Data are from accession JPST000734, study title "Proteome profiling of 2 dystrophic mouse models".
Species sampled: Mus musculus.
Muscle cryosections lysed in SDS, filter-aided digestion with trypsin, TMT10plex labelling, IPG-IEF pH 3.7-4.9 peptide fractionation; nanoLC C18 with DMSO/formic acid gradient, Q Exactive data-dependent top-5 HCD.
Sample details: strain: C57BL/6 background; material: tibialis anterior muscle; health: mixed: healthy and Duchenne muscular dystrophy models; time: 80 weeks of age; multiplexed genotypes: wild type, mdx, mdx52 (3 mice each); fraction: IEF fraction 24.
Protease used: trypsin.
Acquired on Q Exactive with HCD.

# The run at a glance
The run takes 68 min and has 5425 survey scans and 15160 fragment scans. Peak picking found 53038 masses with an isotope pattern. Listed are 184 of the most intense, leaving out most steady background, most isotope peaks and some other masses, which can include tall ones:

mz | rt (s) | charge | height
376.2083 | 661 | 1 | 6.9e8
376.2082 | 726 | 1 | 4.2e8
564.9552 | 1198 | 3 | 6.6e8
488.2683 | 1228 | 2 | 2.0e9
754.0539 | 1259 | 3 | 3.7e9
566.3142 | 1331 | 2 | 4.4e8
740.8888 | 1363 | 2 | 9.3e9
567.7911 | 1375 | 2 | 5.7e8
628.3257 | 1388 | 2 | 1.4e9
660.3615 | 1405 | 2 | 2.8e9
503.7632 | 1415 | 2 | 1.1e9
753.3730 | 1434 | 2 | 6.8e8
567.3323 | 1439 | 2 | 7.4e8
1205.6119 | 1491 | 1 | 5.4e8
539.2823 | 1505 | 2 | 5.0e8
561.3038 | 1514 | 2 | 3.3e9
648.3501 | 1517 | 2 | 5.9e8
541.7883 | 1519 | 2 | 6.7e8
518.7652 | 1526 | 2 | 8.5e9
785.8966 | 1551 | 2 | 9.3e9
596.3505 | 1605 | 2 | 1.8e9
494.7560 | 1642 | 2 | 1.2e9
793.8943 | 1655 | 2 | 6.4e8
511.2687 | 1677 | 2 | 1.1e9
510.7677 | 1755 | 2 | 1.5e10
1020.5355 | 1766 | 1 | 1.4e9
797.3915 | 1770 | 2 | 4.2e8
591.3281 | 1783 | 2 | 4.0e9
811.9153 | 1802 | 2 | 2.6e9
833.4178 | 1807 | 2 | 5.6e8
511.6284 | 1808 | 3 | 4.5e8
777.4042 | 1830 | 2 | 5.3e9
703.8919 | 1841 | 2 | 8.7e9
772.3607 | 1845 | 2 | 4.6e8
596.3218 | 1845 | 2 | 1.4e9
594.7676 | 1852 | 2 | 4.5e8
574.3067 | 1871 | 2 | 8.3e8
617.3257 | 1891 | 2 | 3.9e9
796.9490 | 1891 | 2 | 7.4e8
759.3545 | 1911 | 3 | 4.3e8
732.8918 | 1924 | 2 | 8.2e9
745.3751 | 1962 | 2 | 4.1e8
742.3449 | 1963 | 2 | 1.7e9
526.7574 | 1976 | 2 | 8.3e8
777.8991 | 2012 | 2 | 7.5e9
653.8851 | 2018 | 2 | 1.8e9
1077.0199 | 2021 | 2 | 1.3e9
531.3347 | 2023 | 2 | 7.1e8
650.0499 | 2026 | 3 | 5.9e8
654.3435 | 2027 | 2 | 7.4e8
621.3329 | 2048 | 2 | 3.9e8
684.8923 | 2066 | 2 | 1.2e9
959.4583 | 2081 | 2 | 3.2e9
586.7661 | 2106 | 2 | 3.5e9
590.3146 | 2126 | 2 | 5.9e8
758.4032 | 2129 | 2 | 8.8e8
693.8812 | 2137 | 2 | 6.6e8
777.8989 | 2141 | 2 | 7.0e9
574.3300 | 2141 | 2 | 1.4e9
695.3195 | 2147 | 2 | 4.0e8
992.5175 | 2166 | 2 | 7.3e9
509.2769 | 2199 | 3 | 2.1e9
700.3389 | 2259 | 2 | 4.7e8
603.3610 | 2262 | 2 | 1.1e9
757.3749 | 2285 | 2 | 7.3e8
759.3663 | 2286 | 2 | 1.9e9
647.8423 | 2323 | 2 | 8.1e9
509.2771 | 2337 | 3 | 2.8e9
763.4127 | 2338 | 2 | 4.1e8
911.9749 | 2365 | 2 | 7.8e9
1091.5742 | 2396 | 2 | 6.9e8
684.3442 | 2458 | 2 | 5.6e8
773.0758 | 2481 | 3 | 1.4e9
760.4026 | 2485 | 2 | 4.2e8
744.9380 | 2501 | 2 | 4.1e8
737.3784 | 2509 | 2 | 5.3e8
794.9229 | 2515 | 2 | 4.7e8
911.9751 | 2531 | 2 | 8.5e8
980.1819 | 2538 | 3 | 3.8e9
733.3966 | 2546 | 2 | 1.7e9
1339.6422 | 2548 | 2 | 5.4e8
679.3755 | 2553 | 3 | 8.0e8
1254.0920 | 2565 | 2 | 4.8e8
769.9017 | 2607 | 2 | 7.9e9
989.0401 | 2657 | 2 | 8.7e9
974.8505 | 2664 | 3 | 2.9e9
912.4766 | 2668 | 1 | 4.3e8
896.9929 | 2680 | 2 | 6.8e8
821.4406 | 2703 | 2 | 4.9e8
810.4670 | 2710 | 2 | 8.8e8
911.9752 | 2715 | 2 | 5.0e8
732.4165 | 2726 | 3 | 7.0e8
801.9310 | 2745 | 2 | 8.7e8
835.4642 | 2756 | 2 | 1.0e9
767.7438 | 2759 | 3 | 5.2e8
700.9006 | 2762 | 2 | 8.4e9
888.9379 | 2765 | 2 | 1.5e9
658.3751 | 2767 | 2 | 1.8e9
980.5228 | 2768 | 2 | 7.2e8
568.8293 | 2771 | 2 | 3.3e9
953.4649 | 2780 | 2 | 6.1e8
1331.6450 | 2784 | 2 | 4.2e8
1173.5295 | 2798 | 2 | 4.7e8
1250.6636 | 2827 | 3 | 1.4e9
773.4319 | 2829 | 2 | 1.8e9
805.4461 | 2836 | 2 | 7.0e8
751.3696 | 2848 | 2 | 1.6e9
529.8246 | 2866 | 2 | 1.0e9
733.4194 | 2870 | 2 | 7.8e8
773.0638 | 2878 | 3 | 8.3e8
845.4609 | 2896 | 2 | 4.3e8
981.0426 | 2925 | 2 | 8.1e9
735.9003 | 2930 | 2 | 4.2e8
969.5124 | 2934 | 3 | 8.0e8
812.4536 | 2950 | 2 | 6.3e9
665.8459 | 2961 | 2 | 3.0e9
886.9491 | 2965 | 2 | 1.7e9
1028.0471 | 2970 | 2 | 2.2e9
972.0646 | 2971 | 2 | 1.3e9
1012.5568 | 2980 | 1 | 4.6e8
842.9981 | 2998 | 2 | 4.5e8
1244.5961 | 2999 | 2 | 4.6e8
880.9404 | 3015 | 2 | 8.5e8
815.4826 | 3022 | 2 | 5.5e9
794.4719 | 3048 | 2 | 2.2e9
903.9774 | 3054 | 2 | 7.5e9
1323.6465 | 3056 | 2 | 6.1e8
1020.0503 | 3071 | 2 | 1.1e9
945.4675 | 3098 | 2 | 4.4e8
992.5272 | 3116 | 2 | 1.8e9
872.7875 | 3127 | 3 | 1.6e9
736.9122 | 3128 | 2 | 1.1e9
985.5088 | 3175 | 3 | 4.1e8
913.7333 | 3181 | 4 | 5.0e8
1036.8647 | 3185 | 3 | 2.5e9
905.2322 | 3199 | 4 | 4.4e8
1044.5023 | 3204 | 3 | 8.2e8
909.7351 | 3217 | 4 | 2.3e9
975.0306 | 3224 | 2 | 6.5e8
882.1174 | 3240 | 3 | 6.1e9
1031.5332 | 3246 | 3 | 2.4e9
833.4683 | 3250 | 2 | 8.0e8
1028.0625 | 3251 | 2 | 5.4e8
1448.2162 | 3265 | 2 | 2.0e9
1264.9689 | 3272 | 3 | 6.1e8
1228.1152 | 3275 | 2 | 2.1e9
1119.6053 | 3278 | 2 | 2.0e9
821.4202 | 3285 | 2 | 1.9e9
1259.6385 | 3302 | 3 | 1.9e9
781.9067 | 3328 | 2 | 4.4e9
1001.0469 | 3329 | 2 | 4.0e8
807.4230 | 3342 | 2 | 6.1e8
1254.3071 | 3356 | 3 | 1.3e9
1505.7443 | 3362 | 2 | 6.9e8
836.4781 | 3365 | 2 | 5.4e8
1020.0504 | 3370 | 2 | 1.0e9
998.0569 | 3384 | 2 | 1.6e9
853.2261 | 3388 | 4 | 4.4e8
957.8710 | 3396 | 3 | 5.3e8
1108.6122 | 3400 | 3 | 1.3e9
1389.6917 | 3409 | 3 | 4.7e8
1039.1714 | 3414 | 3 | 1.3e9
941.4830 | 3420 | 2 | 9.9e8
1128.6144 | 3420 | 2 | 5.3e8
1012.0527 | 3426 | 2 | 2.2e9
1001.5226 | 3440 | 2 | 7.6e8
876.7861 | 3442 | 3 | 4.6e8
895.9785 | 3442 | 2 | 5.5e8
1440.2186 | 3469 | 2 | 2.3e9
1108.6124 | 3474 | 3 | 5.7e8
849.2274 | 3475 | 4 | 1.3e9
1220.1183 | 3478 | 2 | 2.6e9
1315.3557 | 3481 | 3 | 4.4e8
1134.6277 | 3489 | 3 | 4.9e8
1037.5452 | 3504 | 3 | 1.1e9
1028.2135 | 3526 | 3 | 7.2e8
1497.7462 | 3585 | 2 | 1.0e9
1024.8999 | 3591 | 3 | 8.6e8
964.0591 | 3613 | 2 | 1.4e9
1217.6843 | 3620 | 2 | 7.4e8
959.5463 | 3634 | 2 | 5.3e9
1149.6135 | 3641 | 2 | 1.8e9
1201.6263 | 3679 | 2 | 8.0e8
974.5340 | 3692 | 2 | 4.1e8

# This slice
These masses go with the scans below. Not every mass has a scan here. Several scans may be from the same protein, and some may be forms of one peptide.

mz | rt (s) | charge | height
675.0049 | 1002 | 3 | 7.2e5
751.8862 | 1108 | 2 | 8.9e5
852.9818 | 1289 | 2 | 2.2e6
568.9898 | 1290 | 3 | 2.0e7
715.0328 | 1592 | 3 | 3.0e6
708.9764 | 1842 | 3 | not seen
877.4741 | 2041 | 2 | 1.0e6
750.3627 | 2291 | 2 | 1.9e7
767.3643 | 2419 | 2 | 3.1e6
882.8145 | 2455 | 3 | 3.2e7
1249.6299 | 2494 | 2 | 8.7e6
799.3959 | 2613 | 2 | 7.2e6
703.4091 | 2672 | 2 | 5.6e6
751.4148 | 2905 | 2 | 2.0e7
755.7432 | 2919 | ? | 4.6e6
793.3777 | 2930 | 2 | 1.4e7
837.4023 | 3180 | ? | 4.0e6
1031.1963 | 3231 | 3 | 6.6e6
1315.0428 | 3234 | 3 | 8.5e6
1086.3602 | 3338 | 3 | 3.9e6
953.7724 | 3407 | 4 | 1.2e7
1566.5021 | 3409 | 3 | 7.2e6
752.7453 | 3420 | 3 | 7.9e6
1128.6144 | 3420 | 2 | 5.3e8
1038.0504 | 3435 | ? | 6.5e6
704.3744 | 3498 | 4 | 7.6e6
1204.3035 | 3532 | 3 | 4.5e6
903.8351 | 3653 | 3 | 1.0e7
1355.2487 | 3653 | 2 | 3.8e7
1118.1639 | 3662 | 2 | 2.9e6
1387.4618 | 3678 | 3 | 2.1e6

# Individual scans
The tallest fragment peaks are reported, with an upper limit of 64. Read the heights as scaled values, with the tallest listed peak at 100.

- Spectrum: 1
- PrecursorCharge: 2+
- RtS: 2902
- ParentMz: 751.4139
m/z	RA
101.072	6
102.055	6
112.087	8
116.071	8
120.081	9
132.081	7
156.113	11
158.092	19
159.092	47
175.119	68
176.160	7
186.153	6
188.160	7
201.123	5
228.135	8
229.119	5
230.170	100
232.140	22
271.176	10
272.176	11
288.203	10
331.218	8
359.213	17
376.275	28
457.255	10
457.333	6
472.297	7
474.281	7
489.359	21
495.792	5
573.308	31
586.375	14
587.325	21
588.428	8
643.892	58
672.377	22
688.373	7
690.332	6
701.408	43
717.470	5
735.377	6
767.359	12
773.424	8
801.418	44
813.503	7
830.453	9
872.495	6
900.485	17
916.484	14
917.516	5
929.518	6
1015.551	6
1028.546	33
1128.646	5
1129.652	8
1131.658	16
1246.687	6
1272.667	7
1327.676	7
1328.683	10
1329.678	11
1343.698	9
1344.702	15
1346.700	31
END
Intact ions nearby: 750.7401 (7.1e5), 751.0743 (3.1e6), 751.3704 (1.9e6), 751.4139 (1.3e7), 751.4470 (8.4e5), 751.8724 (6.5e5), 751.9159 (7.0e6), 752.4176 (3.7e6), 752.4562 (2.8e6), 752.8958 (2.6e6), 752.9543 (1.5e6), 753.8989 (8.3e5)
Best candidate: [TMT6plex]-DK[Succinyl]VEVQWLR (very likely)
Marked peaks:
immonium Q 101.072
immonium E 102.055
immonium R-17 112.087
y1-17 158.092
immonium W 159.092
y1 175.119
intact tag 230.170
y2-17 271.176
y2 288.203
y3-17 457.255
y3 474.281
b2 573.308
b3 672.377
y5 701.408
a4 773.424
b4 801.418
y6 830.453
a5 872.495
b5 900.485
y7 929.518
b6 1028.546

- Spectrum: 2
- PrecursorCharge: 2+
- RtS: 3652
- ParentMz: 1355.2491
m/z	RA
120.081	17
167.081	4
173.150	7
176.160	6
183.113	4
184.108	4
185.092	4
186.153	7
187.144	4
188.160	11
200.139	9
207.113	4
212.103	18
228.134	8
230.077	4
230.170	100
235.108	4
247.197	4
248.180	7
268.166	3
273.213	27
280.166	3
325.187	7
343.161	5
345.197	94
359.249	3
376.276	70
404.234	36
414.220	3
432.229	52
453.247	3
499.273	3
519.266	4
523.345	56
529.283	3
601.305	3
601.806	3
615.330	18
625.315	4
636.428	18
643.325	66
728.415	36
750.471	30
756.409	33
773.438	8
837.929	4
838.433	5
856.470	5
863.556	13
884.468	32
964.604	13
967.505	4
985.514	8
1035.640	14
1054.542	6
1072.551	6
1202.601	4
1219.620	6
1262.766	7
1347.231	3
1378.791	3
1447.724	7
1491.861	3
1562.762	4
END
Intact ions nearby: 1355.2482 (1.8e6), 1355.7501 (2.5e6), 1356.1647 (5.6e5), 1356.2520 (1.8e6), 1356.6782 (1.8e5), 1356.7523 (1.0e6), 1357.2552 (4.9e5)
Best candidate: [TMT6plex]-DSPNIQTSFLDNIATLNIFK[TMT6plex] (near certain)
Marked peaks:
immonium F 120.081
int. SP-18 167.081
int. PN-28 184.108
int. SP 185.092
int. NI-28 200.139
int. SF-28 207.113
int. PN 212.103
int. NI 228.134
int. DN 230.077
intact tag 230.170
int. SF 235.108
int. PNI 325.187
int. LDN 343.161
b1 345.197
y1-17 359.249
y1 376.276
a2 404.234
b2-18 414.220
b2 432.229
int. PNIQ 453.247
y2 523.345
b3 529.283
a4 615.330
b4-18 625.315
y3 636.428
b4 643.325
a5 728.415
y4 750.471
b5 756.409
a6 856.470
y5 863.556
b6 884.468
y6 964.604
b7-18 967.505
b7 985.514
y7 1035.640
b8-18 1054.542
b8 1072.551
b9-17 1202.601
b9 1219.620
y9 1262.766
b11 1447.724

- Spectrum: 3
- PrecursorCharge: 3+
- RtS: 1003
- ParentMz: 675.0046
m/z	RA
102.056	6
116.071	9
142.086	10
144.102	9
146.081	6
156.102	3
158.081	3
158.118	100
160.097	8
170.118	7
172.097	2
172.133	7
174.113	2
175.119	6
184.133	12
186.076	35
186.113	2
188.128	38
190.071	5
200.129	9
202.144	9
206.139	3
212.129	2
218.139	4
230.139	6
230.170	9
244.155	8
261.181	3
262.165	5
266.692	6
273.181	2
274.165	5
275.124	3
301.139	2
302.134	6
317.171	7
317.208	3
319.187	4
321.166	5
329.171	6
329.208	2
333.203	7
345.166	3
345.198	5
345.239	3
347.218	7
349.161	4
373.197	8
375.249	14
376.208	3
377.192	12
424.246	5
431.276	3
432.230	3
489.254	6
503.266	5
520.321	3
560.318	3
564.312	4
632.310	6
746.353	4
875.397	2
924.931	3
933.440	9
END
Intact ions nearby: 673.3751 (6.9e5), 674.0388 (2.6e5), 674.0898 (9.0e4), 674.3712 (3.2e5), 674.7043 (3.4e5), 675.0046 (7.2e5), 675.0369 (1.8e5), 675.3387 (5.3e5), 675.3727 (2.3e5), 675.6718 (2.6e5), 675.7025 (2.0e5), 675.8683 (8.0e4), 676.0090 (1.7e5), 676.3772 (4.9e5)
Best candidate: [TMT6plex]-DSAENETAEGEEK[TMT6plex]R (very likely)
Marked peaks:
immonium E 102.056
y1 175.119
intact tag 230.170
y2(2+) 266.692
b1 345.198
y5(2+) 424.246
b2 432.230
b3 503.266
b4 632.310
b5 746.353
b6 875.397

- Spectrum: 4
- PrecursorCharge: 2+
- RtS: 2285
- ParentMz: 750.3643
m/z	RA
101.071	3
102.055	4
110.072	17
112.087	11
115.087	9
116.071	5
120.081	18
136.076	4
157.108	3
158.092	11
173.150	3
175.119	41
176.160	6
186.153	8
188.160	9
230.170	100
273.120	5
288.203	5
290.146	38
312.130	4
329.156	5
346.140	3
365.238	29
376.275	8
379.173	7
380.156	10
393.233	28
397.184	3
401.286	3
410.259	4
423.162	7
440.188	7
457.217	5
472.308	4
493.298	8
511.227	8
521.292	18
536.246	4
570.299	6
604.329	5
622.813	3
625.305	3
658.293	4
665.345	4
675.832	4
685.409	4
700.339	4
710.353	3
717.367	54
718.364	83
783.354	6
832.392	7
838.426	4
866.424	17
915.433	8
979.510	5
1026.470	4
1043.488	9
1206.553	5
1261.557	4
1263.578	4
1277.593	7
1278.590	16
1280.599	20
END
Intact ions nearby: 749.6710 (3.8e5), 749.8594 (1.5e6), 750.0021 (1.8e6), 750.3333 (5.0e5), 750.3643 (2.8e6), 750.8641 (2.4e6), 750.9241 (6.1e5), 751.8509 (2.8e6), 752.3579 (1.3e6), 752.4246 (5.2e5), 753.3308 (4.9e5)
Best candidate: [TMT6plex]-YQM[Oxidation]DFLQD[Dehydrated]GR (very likely)
Marked peaks:
immonium Q 101.071
immonium R-17 112.087
immonium F 120.081
immonium Y 136.076
y1-18 157.108
y1-17 158.092
y1 175.119
intact tag 230.170
y3-17 312.130
y3 329.156
a1 365.238
b1 393.233
y4-17 440.188
y4 457.217
a2 493.298
b2 521.292
y5 570.299
b3-64 604.329
y6-17 700.339
y6 717.367
precursor-64(2+) 718.364
b4 783.354
y7 832.392
b5-64 866.424
y8-64 915.433
b6-64 979.510
y9-64 1043.488

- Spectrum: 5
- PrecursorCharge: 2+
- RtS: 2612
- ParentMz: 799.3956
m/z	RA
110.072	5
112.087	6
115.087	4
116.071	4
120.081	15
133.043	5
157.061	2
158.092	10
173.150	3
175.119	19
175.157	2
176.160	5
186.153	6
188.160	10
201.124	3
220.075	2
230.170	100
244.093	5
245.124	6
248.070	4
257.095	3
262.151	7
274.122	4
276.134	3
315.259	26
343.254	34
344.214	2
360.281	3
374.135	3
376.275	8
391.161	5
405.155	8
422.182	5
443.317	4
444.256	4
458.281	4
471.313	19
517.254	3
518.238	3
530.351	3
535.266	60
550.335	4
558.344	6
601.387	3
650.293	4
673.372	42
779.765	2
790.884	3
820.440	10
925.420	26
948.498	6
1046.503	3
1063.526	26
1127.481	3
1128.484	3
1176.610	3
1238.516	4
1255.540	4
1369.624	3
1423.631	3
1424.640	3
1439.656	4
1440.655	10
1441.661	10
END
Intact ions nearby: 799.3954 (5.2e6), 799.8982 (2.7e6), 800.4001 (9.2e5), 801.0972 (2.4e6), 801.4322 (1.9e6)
Best candidate: [TMT6plex]-LQSDFQDLC[Carbamidomethyl]SR (near certain)
Marked peaks:
immonium R-17 112.087
immonium F 120.081
immonium C(cam) 133.043
y1-17 158.092
y1 175.119
int. C[Carbamidomethyl]S-28 220.075
intact tag 230.170
int. QD 244.093
y2-17 245.124
int. C[Carbamidomethyl]S 248.070
y2 262.151
int. LC[Carbamidomethyl] 274.122
int. FQ 276.134
a1 315.259
b1 343.254
int. DFQ 391.161
y3-17 405.155
y3 422.182
a2 443.317
b2 471.313
y4-18 517.254
y4-17 518.238
a3 530.351
y4 535.266
b3 558.344
y5 650.293
b4 673.372
precursor-17(2+) 790.884
b5 820.440
y7 925.420
b6 948.498
b7-17 1046.503
b7 1063.526
y9 1127.481
y9 13C 1128.484
b8 1176.610
y10-17 1238.516
y10 1255.540

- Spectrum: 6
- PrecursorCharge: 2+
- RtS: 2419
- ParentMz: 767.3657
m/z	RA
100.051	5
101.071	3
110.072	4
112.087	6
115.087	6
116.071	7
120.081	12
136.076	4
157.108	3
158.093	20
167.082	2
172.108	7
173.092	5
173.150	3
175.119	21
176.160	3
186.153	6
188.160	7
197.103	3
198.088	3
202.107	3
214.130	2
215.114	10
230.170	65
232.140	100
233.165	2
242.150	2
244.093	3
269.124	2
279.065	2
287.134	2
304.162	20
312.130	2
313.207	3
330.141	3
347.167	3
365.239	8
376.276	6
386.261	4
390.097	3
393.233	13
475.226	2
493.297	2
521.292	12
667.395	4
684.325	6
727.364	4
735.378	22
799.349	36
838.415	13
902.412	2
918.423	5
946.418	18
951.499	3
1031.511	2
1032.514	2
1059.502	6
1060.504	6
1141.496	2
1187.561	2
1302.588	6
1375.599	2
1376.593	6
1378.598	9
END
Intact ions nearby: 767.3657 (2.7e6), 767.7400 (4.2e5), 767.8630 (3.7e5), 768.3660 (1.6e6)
Compared with scan 4, the neutral mass is about 34.00 Da heavier. The peaks in common include that scan's b1, b2 and y1.
Best candidate: [TMT6plex]-YQM[Dioxidation]DFLQDGR (very likely)
Marked peaks:
immonium Q 101.071
immonium R-17 112.087
immonium F 120.081
immonium Y 136.076
y1-18 157.108
y1-17 158.093
y1 175.119
y2-18 214.130
y2-17 215.114
intact tag 230.170
y2 232.140
int. LQ 242.150
int. QD 244.093
int. M[Dioxidation]D 279.065
y3-17 330.141
y3 347.167
a1 365.239
b1 393.233
y4 475.226
a2 493.297
b2 521.292
b3 684.325
y6 735.378
b4 799.349
a5 918.423
b5 946.418
a6 1031.511
a6 13C 1032.514
b6 1059.502
b6 13C 1060.504
y9 1141.496
b7 1187.561
b8 1302.588

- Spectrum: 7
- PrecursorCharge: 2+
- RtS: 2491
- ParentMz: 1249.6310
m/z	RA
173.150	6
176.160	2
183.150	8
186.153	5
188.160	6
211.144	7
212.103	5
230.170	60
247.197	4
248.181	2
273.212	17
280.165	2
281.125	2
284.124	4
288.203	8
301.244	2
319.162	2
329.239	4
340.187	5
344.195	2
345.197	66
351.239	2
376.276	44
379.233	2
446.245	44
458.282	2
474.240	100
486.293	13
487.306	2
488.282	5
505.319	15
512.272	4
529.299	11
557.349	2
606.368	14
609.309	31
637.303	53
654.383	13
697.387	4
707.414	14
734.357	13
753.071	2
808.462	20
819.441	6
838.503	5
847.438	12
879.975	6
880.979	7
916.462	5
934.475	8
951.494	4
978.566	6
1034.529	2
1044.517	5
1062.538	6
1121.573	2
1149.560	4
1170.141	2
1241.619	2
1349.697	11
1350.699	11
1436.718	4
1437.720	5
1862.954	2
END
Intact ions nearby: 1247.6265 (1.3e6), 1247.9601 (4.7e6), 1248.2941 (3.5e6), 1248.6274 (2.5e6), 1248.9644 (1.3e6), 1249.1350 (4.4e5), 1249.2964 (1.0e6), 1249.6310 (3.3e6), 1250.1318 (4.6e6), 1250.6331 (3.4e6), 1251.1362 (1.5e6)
Best candidate: [TMT6plex]-N[Deamidated]EYPLSQSPNC[Carbamidomethyl]GITTTEK[TMT6plex] (near certain)
Marked peaks:
int. PL-28 183.150
int. PL 211.144
int. PN 212.103
intact tag 230.170
b1 345.197
y1 376.276
a2 446.245
b2 474.240
y2-18 487.306
y2 505.319
y3 606.368
a3 609.309
b3 637.303
y4 707.414
b4 734.357
y5 808.462
a5 819.441
b5 847.438
b6-18 916.462
b6 934.475
y7 978.566
b7-18 1044.517
b7 1062.538
y8-17 1121.573
b8 1149.560
y10 1349.697
y10 13C 1350.699
y11 1436.718
y11 13C 1437.720

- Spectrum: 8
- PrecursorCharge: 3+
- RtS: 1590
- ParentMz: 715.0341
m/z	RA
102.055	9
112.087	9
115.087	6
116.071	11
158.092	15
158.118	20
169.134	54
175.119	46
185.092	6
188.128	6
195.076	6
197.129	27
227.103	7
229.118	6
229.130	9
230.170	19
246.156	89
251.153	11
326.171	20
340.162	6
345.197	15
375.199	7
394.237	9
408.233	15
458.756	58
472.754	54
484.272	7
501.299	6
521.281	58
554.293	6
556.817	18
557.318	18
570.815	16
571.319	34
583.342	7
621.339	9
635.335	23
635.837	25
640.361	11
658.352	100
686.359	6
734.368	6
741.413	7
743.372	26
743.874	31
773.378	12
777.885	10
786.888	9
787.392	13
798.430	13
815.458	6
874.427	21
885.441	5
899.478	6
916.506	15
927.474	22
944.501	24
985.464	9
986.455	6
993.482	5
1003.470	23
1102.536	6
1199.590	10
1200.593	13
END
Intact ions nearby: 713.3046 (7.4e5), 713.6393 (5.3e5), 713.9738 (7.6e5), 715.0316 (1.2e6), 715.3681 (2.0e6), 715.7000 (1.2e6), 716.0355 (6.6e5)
Best candidate: [TMT6plex]-N[Deamidated]RVGTGEPVETDSPVEAR (near certain)
Marked peaks:
immonium E 102.055
immonium R-17 112.087
y1-17 158.092
int. PV-28 169.134
y1 175.119
int. SP 185.092
int. PV 197.129
int. EP 227.103
int. VE 229.118
y2-17 229.130
intact tag 230.170
y2 246.156
b2(2+) 251.153
int. EPV 326.171
b1 345.197
y3 375.199
b6(2+) 408.233
b7(2+) 472.754
b2-17 484.272
b2 501.299
b8(2+) 521.281
y5-17 554.293
b9(2+) 570.815
y5 571.319
b3-17 583.342
b10(2+) 635.335
b10(2+) 13C 635.837
b4-17 640.361
y6 658.352
b12-18(2+) 734.368
b5-17 741.413
b12(2+) 743.372
b12(2+) 13C 743.874
y7 773.378
b13-18(2+) 777.885
b13(2+) 786.888
b13(2+) 13C 787.392
b6-17 798.430
b6 815.458
y8 874.427
a7 916.506
b7-17 927.474
b7 944.501
y9-18 985.464
y9 1003.470
y10 1102.536
y11 1199.590
y11 13C 1200.593

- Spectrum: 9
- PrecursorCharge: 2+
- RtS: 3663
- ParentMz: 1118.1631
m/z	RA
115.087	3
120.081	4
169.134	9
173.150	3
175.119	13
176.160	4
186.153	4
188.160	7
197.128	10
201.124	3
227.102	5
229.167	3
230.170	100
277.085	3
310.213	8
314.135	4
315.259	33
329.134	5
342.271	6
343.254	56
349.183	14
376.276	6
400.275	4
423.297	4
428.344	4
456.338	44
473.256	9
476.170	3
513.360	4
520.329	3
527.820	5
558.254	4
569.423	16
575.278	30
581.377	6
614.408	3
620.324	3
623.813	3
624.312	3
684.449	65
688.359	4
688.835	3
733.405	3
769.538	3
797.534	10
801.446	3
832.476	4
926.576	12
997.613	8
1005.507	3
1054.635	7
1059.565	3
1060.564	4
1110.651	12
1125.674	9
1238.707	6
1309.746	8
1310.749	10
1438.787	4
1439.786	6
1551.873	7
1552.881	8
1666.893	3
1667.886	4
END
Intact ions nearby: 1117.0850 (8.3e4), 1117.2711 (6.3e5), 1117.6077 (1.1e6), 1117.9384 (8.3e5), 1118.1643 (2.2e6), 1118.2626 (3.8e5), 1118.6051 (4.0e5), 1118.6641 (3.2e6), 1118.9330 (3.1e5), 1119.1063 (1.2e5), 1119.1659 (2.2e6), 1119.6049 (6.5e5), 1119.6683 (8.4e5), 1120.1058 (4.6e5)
Best candidate: [TMT6plex]-ILLDIEAGAPVLLIPESSR (near certain)
Marked peaks:
int. PV-28 169.134
y1 175.119
int. PV 197.128
int. PE 227.102
intact tag 230.170
int. PVL 310.213
int. PES 314.135
a1 315.259
b1 343.254
y3 349.183
int. PVLL 423.297
a2 428.344
b2 456.338
y5-17 558.254
b3 569.423
y5 575.278
b4 684.449
y6 688.359
a5 769.538
b5 797.534
y7 801.446
b6 926.576
b7 997.613
b8 1054.635
y10 1110.651
b9 1125.674
y12 1238.707
y13 1309.746
y13 13C 1310.749
y14 1438.787
y14 13C 1439.786
y15 1551.873
y15 13C 1552.881
y16 1666.893
y16 13C 1667.886

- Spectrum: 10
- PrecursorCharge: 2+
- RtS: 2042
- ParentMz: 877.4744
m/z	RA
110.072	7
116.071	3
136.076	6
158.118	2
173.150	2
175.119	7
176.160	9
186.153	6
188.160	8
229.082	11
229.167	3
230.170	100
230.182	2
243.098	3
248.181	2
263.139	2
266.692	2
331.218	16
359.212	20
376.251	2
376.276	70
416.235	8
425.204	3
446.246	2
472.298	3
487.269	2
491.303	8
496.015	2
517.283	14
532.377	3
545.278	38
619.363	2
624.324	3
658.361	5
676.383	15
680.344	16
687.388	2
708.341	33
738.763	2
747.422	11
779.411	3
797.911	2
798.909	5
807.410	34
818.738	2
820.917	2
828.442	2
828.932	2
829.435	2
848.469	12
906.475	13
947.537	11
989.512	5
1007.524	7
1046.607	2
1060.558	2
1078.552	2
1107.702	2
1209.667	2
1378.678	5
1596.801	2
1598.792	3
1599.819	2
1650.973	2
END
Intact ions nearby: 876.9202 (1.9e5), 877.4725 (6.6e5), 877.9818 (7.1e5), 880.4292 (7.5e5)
Best candidate: [TMT6plex]-EGEYVVTAGQDK[TMT6plex] (near certain)
Marked peaks:
immonium Y 136.076
intact tag 230.170
int. YV 263.139
a1 331.218
b1 359.212
y1 376.276
b2 416.235
y2 491.303
a3 517.283
b3 545.278
y3 619.363
y4 676.383
a4 680.344
b4 708.341
y5 747.422
a5 779.411
b5 807.410
y6 848.469
b6 906.475
y7 947.537
b7-18 989.512
b7 1007.524
y8 1046.607
b8-18 1060.558
y9 1209.667
b11 1378.678

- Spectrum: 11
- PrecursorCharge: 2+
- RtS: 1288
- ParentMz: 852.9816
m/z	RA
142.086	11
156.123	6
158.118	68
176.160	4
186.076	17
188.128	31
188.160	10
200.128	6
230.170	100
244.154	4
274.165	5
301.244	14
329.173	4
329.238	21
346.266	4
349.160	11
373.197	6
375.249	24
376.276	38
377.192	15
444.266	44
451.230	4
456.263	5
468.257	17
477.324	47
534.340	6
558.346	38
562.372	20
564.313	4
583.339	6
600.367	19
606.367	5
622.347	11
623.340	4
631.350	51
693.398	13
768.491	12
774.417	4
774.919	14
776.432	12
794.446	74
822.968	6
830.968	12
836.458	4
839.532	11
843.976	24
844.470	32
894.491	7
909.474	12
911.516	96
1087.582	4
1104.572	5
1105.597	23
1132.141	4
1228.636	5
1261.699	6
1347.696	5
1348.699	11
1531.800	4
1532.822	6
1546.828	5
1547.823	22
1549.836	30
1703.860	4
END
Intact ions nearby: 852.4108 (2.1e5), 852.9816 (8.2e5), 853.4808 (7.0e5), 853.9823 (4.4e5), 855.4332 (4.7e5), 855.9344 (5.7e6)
Best candidate: [TMT6plex]-VDRPVDTSETK[TMT6plex] (near certain)
Marked peaks:
intact tag 230.170
a1 301.244
b1 329.238
y1 376.276
b2 444.266
b6(2+) 456.263
int. DRPV 468.257
y2 477.324
b3-17 583.339
b3 600.367
y3 606.367
y9-18(2+) 622.347
y9(2+) 631.350
y4 693.398
y5-18 776.432
y5 794.446
precursor-18(2+) 843.976
precursor-17(2+) 844.470
b6-17 894.491
y6 909.474
b6 911.516
y8-18 1087.582
y8 1105.597
b9 1228.636
y9 1261.699

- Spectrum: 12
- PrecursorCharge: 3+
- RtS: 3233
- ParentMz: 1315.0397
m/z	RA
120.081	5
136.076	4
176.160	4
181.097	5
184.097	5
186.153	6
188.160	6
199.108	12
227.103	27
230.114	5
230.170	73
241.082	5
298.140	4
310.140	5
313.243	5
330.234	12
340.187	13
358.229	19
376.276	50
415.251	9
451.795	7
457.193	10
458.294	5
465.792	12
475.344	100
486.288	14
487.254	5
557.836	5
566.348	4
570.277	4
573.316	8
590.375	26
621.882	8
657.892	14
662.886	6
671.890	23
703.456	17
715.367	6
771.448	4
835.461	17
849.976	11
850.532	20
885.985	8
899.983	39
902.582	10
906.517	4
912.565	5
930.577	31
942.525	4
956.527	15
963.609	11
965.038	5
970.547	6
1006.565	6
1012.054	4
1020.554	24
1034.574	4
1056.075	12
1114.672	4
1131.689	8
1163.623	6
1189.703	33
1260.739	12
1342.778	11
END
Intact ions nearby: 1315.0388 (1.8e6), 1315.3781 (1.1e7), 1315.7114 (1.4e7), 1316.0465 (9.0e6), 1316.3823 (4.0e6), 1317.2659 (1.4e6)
Best candidate: [TMT6plex]-QGASK[TMT6plex]PSK[Succinyl]PTEEIQAVDTQEAPEIFLDVK[TMT6plex] (very likely)
Marked peaks:
immonium F 120.081
int. PT-18 181.097
int. PT 199.108
int. PE 227.103
int. TQ 230.114
intact tag 230.170
int. EAP 298.140
a1 330.234
int. PEI 340.187
b1 358.229
y1 376.276
b2 415.251
int. PTEE 457.193
a3 458.294
b5(2+) 465.792
y2 475.344
b3 486.288
int. PEIF 487.254
b7(2+) 557.836
int. PTEEI 570.277
b4 573.316
y3 590.375
b8-18(2+) 662.886
b8(2+) 671.890
y4 703.456
int. PEIFLD 715.367
b11(2+) 835.461
y5 850.532
b12(2+) 899.983
a5 902.582
b5-18 912.565
b5 930.577
b13(2+) 956.527
y6 963.609
b14(2+) 1020.554
b15(2+) 1056.075
b7 1114.672
y8 1189.703
y9 1260.739
b8 1342.778

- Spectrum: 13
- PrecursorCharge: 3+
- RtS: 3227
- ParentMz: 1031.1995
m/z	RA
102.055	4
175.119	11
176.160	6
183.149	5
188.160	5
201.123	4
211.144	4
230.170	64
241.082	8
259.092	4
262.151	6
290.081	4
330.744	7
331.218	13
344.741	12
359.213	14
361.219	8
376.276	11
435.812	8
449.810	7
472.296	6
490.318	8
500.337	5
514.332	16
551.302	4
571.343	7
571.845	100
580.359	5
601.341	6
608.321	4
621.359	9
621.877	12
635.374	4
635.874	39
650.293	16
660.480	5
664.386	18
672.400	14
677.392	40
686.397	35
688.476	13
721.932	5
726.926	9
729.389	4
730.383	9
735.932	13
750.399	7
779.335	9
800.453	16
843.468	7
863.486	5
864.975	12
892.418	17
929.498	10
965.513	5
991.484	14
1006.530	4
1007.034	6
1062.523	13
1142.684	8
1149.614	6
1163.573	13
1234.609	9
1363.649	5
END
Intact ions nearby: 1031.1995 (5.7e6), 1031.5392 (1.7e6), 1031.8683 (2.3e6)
Best candidate: [TMT6plex]-TK[TMT6plex]PLEDQTVEEEATAVLEC[Carbamidomethyl]EVSR (near certain)
Marked peaks:
immonium E 102.055
y1 175.119
int. PL-28 183.149
int. TV 201.123
int. PL 211.144
intact tag 230.170
int. EE-18 241.082
int. EE 259.092
y2 262.151
int. EC[Carbamidomethyl] 290.081
b1 331.218
b2(2+) 344.741
y3 361.219
b4(2+) 449.810
b5(2+) 514.332
b6(2+) 571.845
b7(2+) 635.874
y5 650.293
a2 660.480
b8-18(2+) 677.392
b8(2+) 686.397
b2 688.476
b9-18(2+) 726.926
b9(2+) 735.932
y6 779.335
b10(2+) 800.453
b11(2+) 864.975
y7 892.418
b12(2+) 929.498
y8 991.484
b14-18(2+) 1006.530
b14-17(2+) 1007.034
y9 1062.523
b6 1142.684
y10 1163.573
y11 1234.609
y12 1363.649

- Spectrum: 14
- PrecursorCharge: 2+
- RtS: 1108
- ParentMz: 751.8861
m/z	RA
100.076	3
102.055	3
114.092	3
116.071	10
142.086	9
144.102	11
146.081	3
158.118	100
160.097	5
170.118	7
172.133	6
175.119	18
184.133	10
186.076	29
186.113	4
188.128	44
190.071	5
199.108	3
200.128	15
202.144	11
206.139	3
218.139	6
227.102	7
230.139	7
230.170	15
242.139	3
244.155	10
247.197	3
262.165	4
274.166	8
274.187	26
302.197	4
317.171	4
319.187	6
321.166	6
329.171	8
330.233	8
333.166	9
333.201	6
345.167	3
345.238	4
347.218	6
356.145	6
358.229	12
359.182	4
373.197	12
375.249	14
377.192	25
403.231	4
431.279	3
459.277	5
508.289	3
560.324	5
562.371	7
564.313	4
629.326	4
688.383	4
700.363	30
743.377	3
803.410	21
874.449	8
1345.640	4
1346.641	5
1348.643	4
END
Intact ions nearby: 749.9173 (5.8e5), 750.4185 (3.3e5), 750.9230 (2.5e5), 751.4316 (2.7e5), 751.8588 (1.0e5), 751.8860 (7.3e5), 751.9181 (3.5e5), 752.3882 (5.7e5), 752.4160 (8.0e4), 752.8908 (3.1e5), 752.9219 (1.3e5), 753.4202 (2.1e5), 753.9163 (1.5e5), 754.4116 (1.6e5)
Best candidate: [TMT6plex]-QTTQDAPEEVR (near certain)
Marked peaks:
immonium E 102.055
y1 175.119
intact tag 230.170
y2 274.187
a1 330.233
int. PEE 356.145
b1 358.229
y3 403.231
a2 431.279
b2 459.277
b3 560.324
y5 629.326
b4 688.383
y6 700.363
precursor-17(2+) 743.377
b5 803.410
b6 874.449

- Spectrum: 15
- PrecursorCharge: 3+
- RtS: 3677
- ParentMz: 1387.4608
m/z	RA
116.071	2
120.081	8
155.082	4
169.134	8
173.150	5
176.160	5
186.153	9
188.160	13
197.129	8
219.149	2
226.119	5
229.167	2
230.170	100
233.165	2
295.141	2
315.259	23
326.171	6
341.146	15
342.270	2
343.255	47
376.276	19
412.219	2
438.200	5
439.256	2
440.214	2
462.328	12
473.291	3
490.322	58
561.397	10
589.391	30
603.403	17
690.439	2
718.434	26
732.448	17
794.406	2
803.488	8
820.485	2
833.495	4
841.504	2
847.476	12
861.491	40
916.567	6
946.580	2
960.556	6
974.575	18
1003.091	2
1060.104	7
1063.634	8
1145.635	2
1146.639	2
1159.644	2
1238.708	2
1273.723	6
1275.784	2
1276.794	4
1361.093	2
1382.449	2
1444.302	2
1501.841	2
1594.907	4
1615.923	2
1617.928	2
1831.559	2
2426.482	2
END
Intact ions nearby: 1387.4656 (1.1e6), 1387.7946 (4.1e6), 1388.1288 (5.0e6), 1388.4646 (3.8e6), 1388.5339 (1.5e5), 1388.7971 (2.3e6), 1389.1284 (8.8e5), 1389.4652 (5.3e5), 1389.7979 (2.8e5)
Best candidate: [TMT6plex]-LFVEE[Methyl]IPVEIIRPPQDILEAPGADVIFLAELNK[TMT6plex] (likely); else [TMT6plex]-LFVEEIPVE[Methyl]IIRPPQDILEAPGADVIFLAELNK[TMT6plex] (long shot)
Same sequence; the site is what is uncertain.
Marked peaks (best match):
immonium F 120.081
int. PG 155.082
int. PV-28 169.134
int. PV 197.129
int. PQ 226.119
intact tag 230.170
a1 315.259
int. PVE 326.171
int. PQD 341.146
b1 343.255
y1 376.276
int. PPQD 438.200
int. IPVE 439.256
int. PGADV 440.214
a2 462.328
y2-17 473.291
b2 490.322
a3 561.397
b3 589.391
y3 603.403
a4 690.439
b4 718.434
y4 732.448
y5 803.488
a5 833.495
b12(2+) 841.504
b5 861.491
y6 916.567
a6 946.580
b6 974.575
b16(2+) 1060.104
y7 1063.634
y9 1275.784
y12-17 1501.841
y13 1615.923

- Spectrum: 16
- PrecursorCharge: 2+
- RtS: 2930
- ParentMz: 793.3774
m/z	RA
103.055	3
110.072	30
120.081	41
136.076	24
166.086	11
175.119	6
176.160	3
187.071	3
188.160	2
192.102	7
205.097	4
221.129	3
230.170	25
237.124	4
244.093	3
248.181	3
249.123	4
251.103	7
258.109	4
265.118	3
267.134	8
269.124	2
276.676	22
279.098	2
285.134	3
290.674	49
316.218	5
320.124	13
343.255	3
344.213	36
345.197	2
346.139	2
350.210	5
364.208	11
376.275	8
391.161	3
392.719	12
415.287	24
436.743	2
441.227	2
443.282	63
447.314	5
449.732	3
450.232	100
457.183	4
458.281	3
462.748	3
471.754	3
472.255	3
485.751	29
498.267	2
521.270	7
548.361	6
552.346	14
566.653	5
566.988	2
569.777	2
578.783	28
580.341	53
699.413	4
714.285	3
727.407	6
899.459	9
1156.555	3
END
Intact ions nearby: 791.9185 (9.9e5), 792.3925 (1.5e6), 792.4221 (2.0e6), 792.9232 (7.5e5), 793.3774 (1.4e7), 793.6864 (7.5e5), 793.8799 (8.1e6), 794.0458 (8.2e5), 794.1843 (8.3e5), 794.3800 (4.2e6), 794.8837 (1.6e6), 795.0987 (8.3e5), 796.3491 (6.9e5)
Best candidate: [TMT6plex]-NVHFGDAADYTF (near certain)
Marked peaks:
immonium H 110.072
immonium F 120.081
immonium Y 136.076
y1 166.086
int. DA 187.071
int. FG 205.097
intact tag 230.170
int. YT-28 237.124
int. GDA 244.093
y2-18 249.123
int. DY-28 251.103
int. DAA 258.109
int. YT 265.118
y2 267.134
int. DY 279.098
int. HF 285.134
a1 316.218
int. FGD 320.124
b1 344.213
int. FGDA 391.161
a2 415.287
b6-18(2+) 441.227
b2 443.282
b6(2+) 450.232
int. HFGD 457.183
b7(2+) 485.751
b8(2+) 521.270
a3 552.346
b9-18(2+) 569.777
b9(2+) 578.783
b3 580.341
a4 699.413
b4 727.407
b6 899.459
b9 1156.555

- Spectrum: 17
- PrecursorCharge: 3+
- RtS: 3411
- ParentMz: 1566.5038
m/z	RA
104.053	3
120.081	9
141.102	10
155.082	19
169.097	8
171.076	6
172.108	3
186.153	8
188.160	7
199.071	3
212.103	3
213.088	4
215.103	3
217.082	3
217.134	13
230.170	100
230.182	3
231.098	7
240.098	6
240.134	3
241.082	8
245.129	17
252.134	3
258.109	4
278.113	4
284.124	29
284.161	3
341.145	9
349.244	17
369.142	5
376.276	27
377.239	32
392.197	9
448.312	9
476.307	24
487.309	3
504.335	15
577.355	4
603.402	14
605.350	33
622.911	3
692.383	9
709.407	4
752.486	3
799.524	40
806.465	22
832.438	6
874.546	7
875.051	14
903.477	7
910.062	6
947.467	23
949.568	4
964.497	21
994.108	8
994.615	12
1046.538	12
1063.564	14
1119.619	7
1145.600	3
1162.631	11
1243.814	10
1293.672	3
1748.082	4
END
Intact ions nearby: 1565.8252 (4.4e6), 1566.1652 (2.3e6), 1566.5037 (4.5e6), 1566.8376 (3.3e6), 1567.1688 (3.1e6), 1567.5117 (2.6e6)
Best candidate: [TMT6plex]-FVESRDVVMTDTSITEEQAGPGEPAAPFFISK[TMT6plex]PVVQK[TMT6plex] picked at isotope +3 (toss-up); else [TMT6plex]-FVESRDVVMTDTSITEEQ[Deamidated]AGPGEPAAPFFISK[TMT6plex]PVVQK[TMT6plex] picked at isotope +2 (long shot)
A deamidated peptide is hard to tell from a heavier isotope of the unmodified one.
Marked peaks (best match):
immonium M 104.053
immonium F 120.081
int. PA-28 141.102
int. GP 155.082
int. PA 169.097
int. ES-18 199.071
int. GPG 212.103
int. TE-18 213.088
int. DV 215.103
int. ES 217.082
int. PF-28 217.134
intact tag 230.170
int. TE 231.098
int. EQ-18 240.098
int. PAA 240.134
int. PF 245.129
int. EQ 258.109
int. PGE 284.124
int. GPGE 341.145
a1 349.244
y1 376.276
b1 377.239
int. PFF 392.197
a2 448.312
b2 476.307
y2-17 487.309
y2 504.335
a3 577.355
y3 603.402
b3 605.350
b4 692.383
y9(2+) 752.486
y5 799.524
y11(2+) 874.546
y11(2+) 13C 875.051
y12(2+) 910.062
int. PFFISK[TMT6plex] 949.568
y14(2+) 994.108
y14(2+) 13C 994.615
y7 1243.814
y11 1748.082

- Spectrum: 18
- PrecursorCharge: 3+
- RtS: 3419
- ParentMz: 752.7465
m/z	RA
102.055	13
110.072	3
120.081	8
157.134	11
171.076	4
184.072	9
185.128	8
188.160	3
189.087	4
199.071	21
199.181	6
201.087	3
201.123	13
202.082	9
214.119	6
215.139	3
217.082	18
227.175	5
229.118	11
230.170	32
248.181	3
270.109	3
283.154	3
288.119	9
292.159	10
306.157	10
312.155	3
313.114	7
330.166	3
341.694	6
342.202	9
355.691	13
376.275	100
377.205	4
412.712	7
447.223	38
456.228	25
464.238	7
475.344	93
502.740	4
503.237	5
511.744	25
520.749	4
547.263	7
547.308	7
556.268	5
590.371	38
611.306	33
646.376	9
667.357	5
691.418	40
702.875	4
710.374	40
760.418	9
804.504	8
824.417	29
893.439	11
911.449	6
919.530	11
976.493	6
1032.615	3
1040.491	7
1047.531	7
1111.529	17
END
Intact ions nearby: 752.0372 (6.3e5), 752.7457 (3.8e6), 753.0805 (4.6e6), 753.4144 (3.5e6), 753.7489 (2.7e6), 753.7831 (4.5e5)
Best candidate: [TMT6plex]-M[Oxidation]SFVNSEAILDITDVK[TMT6plex] (near certain)
Marked peaks:
immonium E 102.055
immonium F 120.081
int. AI-28 157.134
int. NS-18 184.072
int. AI 185.128
int. SE-28 189.087
int. SE-18 199.071
int. IL-28 199.181
int. EA 201.087
int. LD-28 201.123
int. NS 202.082
int. VN 214.119
int. IT 215.139
int. SE 217.082
int. IL 227.175
int. LD 229.118
intact tag 230.170
int. SEA-18 270.109
int. SEA 288.119
int. DIT-18 312.155
int. DIT 330.166
int. ILD 342.202
y1 376.275
b1 377.205
b2 464.238
y2 475.344
b3-64 547.308
y3 590.371
b3 611.306
b4-64 646.376
y4 691.418
b4 710.374
b5-64 760.418
y5 804.504
b5 824.417
b6-18 893.439
b6 911.449
y6 919.530
b7-64 976.493
y7 1032.615
b7 1040.491
b8-64 1047.531
b8 1111.529

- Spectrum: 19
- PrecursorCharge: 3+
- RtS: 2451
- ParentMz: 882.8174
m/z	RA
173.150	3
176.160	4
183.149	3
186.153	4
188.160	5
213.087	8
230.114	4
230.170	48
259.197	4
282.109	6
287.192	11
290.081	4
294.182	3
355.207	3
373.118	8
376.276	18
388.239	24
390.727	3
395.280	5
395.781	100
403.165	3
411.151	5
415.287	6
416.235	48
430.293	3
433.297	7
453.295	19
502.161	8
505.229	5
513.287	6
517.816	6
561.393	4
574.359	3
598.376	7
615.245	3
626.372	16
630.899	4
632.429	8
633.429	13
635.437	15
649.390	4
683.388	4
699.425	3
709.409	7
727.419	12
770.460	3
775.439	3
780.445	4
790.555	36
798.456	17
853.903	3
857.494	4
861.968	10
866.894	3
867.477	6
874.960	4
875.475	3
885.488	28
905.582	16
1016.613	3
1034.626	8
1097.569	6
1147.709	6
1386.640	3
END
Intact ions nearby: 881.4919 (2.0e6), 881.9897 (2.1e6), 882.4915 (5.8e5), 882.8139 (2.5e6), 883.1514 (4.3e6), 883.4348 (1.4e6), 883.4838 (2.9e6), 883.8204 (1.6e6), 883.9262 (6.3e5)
Best candidate: [TMT6plex]-GEPLTASPDC[Carbamidomethyl]EIIEDGK[TMT6plex]K[TMT6plex] (near certain)
Marked peaks:
int. PD 213.087
intact tag 230.170
a1 259.197
b1 287.192
int. C[Carbamidomethyl]E 290.081
int. PDC[Carbamidomethyl] 373.118
y1 376.276
a2 388.239
y3(2+) 395.781
int. C[Carbamidomethyl]EI 403.165
int. GK[TMT6plex] 415.287
b2 416.235
y4(2+) 453.295
int. PDC[Carbamidomethyl]E 502.161
b3 513.287
y5(2+) 517.816
y6(2+) 574.359
a4 598.376
int. PDC[Carbamidomethyl]EI 615.245
b4 626.372
y7(2+) 630.899
a5 699.425
b5-18 709.409
b5 727.419
a6 770.460
y9(2+) 775.439
b6-18 780.445
y3 790.555
b6 798.456
a7 857.494
b7-18 867.477
b7 885.488
y4 905.582
y5-18 1016.613
y5 1034.626
b9 1097.569
y6 1147.709
b11 1386.640

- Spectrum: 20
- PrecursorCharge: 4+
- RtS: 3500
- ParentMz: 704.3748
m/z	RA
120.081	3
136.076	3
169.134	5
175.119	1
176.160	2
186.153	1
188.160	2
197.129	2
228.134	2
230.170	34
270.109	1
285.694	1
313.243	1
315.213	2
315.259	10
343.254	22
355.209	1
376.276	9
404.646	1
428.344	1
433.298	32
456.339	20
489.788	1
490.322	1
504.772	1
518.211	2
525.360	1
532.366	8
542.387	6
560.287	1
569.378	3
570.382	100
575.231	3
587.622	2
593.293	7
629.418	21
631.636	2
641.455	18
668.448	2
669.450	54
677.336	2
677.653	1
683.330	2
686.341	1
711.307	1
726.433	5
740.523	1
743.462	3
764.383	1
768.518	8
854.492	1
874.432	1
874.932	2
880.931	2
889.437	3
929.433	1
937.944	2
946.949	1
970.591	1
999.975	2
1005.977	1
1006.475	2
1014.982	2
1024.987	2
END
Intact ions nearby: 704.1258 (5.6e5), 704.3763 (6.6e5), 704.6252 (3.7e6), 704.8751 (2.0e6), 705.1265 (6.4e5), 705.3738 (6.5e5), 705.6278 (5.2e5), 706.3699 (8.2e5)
Best candidate: [TMT6plex]-IINVVPGDSGVYSFEVQNPVGK[TMT6plex] with a calcium ion in place of two protons (+37.947 Da) (unlocalised) (very likely)
Marked peaks:
immonium F 120.081
immonium Y 136.076
int. VP-28 169.134
int. VP 197.129
int. IN 228.134
intact tag 230.170
int. PGD 270.109
y4(2+) 315.213
a1 315.259
b1 343.254
y1 376.276
a2 428.344
y2 433.298
b2 456.339
y3 532.366
a3 542.387
y8-18(2+) 560.287
b3 570.382
y4 629.418
a4 641.455
b4 669.450
y10-18(2+) 677.336
y10(2+) 686.341
y5-17 726.433
a5 740.523
y5 743.462
b5 768.518
y6-17 854.492
y14(2+) 889.437
y15-18(2+) 937.944
y15(2+) 946.949
y7 970.591
y17-18(2+) 1014.982

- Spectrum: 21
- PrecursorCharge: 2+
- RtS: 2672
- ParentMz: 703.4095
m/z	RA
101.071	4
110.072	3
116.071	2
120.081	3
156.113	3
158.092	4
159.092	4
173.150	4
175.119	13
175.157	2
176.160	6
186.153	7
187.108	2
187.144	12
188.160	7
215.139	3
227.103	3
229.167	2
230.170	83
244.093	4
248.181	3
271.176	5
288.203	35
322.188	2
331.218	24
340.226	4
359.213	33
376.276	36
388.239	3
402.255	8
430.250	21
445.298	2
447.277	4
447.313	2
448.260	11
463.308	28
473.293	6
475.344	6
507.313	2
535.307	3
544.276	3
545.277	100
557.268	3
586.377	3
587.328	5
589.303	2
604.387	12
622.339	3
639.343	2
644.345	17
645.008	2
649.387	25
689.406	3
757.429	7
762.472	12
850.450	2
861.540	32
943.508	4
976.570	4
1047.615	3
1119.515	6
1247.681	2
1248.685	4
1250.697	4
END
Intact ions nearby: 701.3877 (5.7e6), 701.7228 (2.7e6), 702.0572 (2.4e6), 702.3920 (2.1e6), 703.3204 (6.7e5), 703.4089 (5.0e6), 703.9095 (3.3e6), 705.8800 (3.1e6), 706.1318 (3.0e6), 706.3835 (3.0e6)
Best candidate: [TMT6plex]-EAN[Deamidated]VIWSK[TMT6plex] (near certain)
Marked peaks:
immonium W 159.092
intact tag 230.170
a1 331.218
b1 359.213
y1 376.276
a2 402.255
b2 430.250
y2-18 445.298
y2 463.308
b3 545.277
b4 644.345
y3 649.387
b5 757.429
y4 762.472
y5 861.540
b6 943.508
y6 976.570

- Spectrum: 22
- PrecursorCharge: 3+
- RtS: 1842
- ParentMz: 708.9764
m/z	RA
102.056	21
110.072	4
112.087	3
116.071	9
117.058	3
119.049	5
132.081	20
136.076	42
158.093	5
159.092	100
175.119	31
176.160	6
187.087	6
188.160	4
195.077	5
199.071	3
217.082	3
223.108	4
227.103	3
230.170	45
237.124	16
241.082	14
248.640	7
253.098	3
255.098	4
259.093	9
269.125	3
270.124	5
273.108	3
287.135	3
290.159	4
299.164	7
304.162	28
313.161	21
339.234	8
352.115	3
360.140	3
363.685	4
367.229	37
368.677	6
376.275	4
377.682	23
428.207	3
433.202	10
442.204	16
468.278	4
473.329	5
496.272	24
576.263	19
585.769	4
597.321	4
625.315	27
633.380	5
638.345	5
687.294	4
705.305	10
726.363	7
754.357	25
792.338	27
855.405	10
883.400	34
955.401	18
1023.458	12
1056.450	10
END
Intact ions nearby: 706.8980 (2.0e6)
Best candidate: [TMT6plex]-HEEEEWTYSEE[Methyl]EER (likely); else [TMT6plex]-HEEEEWTYSEEE[Methyl]ER (long shot)
Same sequence; the site is what is uncertain.
Marked peaks (best match):
immonium E 102.056
immonium H 110.072
immonium R-17 112.087
immonium Y 136.076
y1-17 158.093
immonium W 159.092
y1 175.119
int. SE-18 199.071
int. SE 217.082
intact tag 230.170
int. EE-18 241.082
b2(2+) 248.640
int. EE[Methyl]-18 255.098
int. EE 259.093
int. EE[Methyl] 273.108
y2-17 287.135
y2 304.162
b3(2+) 313.161
a1 339.234
int. SEE[Methyl] 360.140
b1 367.229
b4-18(2+) 368.677
b4(2+) 377.682
y3 433.202
b5(2+) 442.204
a2 468.278
b2 496.272
y4 576.263
b7(2+) 585.769
a3 597.321
b3 625.315
y5-18 687.294
y5 705.305
a4 726.363
b4 754.357
y6 792.338
a5 855.405
b5 883.400
y7 955.401
y8 1056.450

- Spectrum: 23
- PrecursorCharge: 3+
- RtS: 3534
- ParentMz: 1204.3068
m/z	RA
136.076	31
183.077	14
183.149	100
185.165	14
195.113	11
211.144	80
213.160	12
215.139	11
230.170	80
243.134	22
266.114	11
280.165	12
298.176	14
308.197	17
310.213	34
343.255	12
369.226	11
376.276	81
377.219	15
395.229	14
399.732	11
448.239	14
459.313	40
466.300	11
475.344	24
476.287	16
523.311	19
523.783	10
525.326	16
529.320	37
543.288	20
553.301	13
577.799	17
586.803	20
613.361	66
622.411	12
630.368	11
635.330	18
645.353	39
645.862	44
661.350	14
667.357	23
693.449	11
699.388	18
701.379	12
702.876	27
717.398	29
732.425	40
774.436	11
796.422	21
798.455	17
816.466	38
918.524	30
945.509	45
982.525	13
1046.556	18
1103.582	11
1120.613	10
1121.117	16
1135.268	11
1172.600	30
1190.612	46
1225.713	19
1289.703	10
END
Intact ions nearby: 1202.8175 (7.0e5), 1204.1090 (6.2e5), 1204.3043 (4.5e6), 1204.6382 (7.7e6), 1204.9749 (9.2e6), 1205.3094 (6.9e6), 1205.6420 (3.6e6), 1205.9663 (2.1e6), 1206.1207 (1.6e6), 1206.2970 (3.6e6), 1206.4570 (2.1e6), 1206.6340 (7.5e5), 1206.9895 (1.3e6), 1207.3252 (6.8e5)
Best candidate: [TMT6plex]-LADTSVETGSPIVLEATYSGTPPISVSWM[Oxidation]K[TMT6plex] (very likely)
Marked peaks:
immonium Y 136.076
intact tag 230.170
int. SPI-18 280.165
int. SPI 298.176
int. PPI 308.197
int. PIV 310.213
b1 343.255
y1 376.276
int. PPIS 395.229
y2-64 459.313
y2 523.311
b3 529.320
b4 630.368
b5-18 699.388
b5 717.398
y4-64 732.425
y4 796.422
b6-18 798.455
b6 816.466
y6-64 918.524
b7 945.509
y6 982.525
b8 1046.556
b9 1103.582
b10-18 1172.600
b10 1190.612
y9-64 1225.713
y9 1289.703

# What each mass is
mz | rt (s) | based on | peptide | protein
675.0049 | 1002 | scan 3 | [TMT6plex]-DSAENETAEGEEK[TMT6plex]R | Cald1
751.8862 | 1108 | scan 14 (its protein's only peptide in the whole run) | [TMT6plex]-QTTQDAPEEVR | Cwc15 (rests on one peptide)
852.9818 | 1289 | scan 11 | [TMT6plex]-VDRPVDTSETK[TMT6plex] | Ttn
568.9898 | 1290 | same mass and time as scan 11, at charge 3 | [TMT6plex]-VDRPVDTSETK[TMT6plex] | Ttn
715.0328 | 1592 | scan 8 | [TMT6plex]-N[Deamidated]RVGTGEPVETDSPVEAR | Ttn
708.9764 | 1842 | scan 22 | [TMT6plex]-HEEEEWTYSEE[Methyl]EER (site uncertain) | Ttn
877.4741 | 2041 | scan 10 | [TMT6plex]-EGEYVVTAGQDK[TMT6plex] | Ttn
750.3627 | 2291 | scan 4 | [TMT6plex]-YQM[Oxidation]DFLQD[Dehydrated]GR | Ttn
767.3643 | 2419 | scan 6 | [TMT6plex]-YQM[Dioxidation]DFLQDGR | Ttn
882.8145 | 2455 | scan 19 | [TMT6plex]-GEPLTASPDC[Carbamidomethyl]EIIEDGK[TMT6plex]K[TMT6plex] | Ttn
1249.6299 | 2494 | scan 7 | [TMT6plex]-N[Deamidated]EYPLSQSPNC[Carbamidomethyl]GITTTEK[TMT6plex] | Ttn
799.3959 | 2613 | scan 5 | [TMT6plex]-LQSDFQDLC[Carbamidomethyl]SR | Syne1
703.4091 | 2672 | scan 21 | [TMT6plex]-EAN[Deamidated]VIWSK[TMT6plex] | Ttn
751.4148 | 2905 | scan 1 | [TMT6plex]-DK[Succinyl]VEVQWLR | Ttn
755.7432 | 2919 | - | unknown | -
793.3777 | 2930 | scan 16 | [TMT6plex]-NVHFGDAADYTF | Ttn
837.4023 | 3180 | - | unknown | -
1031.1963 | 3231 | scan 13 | [TMT6plex]-TK[TMT6plex]PLEDQTVEEEATAVLEC[Carbamidomethyl]EVSR | Ttn
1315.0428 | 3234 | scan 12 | [TMT6plex]-QGASK[TMT6plex]PSK[Succinyl]PTEEIQAVDTQEAPEIFLDVK[TMT6plex] | Ttn
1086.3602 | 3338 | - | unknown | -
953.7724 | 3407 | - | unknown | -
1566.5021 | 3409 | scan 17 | [TMT6plex]-FVESRDVVMTDTSITEEQAGPGEPAAPFFISK[TMT6plex]PVVQK[TMT6plex] picked at isotope +3 (uncertain) | Ttn
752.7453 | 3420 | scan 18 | [TMT6plex]-M[Oxidation]SFVNSEAILDITDVK[TMT6plex] | Ttn
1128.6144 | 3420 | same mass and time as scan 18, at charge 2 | [TMT6plex]-M[Oxidation]SFVNSEAILDITDVK[TMT6plex] | Ttn
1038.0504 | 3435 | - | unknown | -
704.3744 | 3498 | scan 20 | [TMT6plex]-IINVVPGDSGVYSFEVQNPVGK[TMT6plex] with a calcium ion in place of two protons (+37.947 Da); the site is not settled | Ttn
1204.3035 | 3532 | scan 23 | [TMT6plex]-LADTSVETGSPIVLEATYSGTPPISVSWM[Oxidation]K[TMT6plex] | Ttn
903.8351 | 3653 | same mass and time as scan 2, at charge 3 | [TMT6plex]-DSPNIQTSFLDNIATLNIFK[TMT6plex] | Ttn
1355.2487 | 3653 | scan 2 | [TMT6plex]-DSPNIQTSFLDNIATLNIFK[TMT6plex] | Ttn
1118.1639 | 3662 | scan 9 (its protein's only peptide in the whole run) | [TMT6plex]-ILLDIEAGAPVLLIPESSR | Vps13d (rests on one peptide)
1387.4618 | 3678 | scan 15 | [TMT6plex]-LFVEE[Methyl]IPVEIIRPPQDILEAPGADVIFLAELNK[TMT6plex] (site uncertain) | Ttn

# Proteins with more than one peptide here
- Scans 1, 2, 4, 6, 7, 8, 10, 11, 12, 13, 15, 16, 17, 18, 19, 20, 21, 22 and 23: 18 peptides of Titin (Ttn, A2ASS6). These scans cover residues 1058-1094, 1339-1348, 1970-1980, 3035-3046, 4674-4689, 7821-7868, 8533-8554, 8987-9006, 10369-10382, 13301-13308, 13576-13593, 14077-14099, 14589-14600, 14694-14735, 14957-14974 and 15456-15484 of its 35213 residues.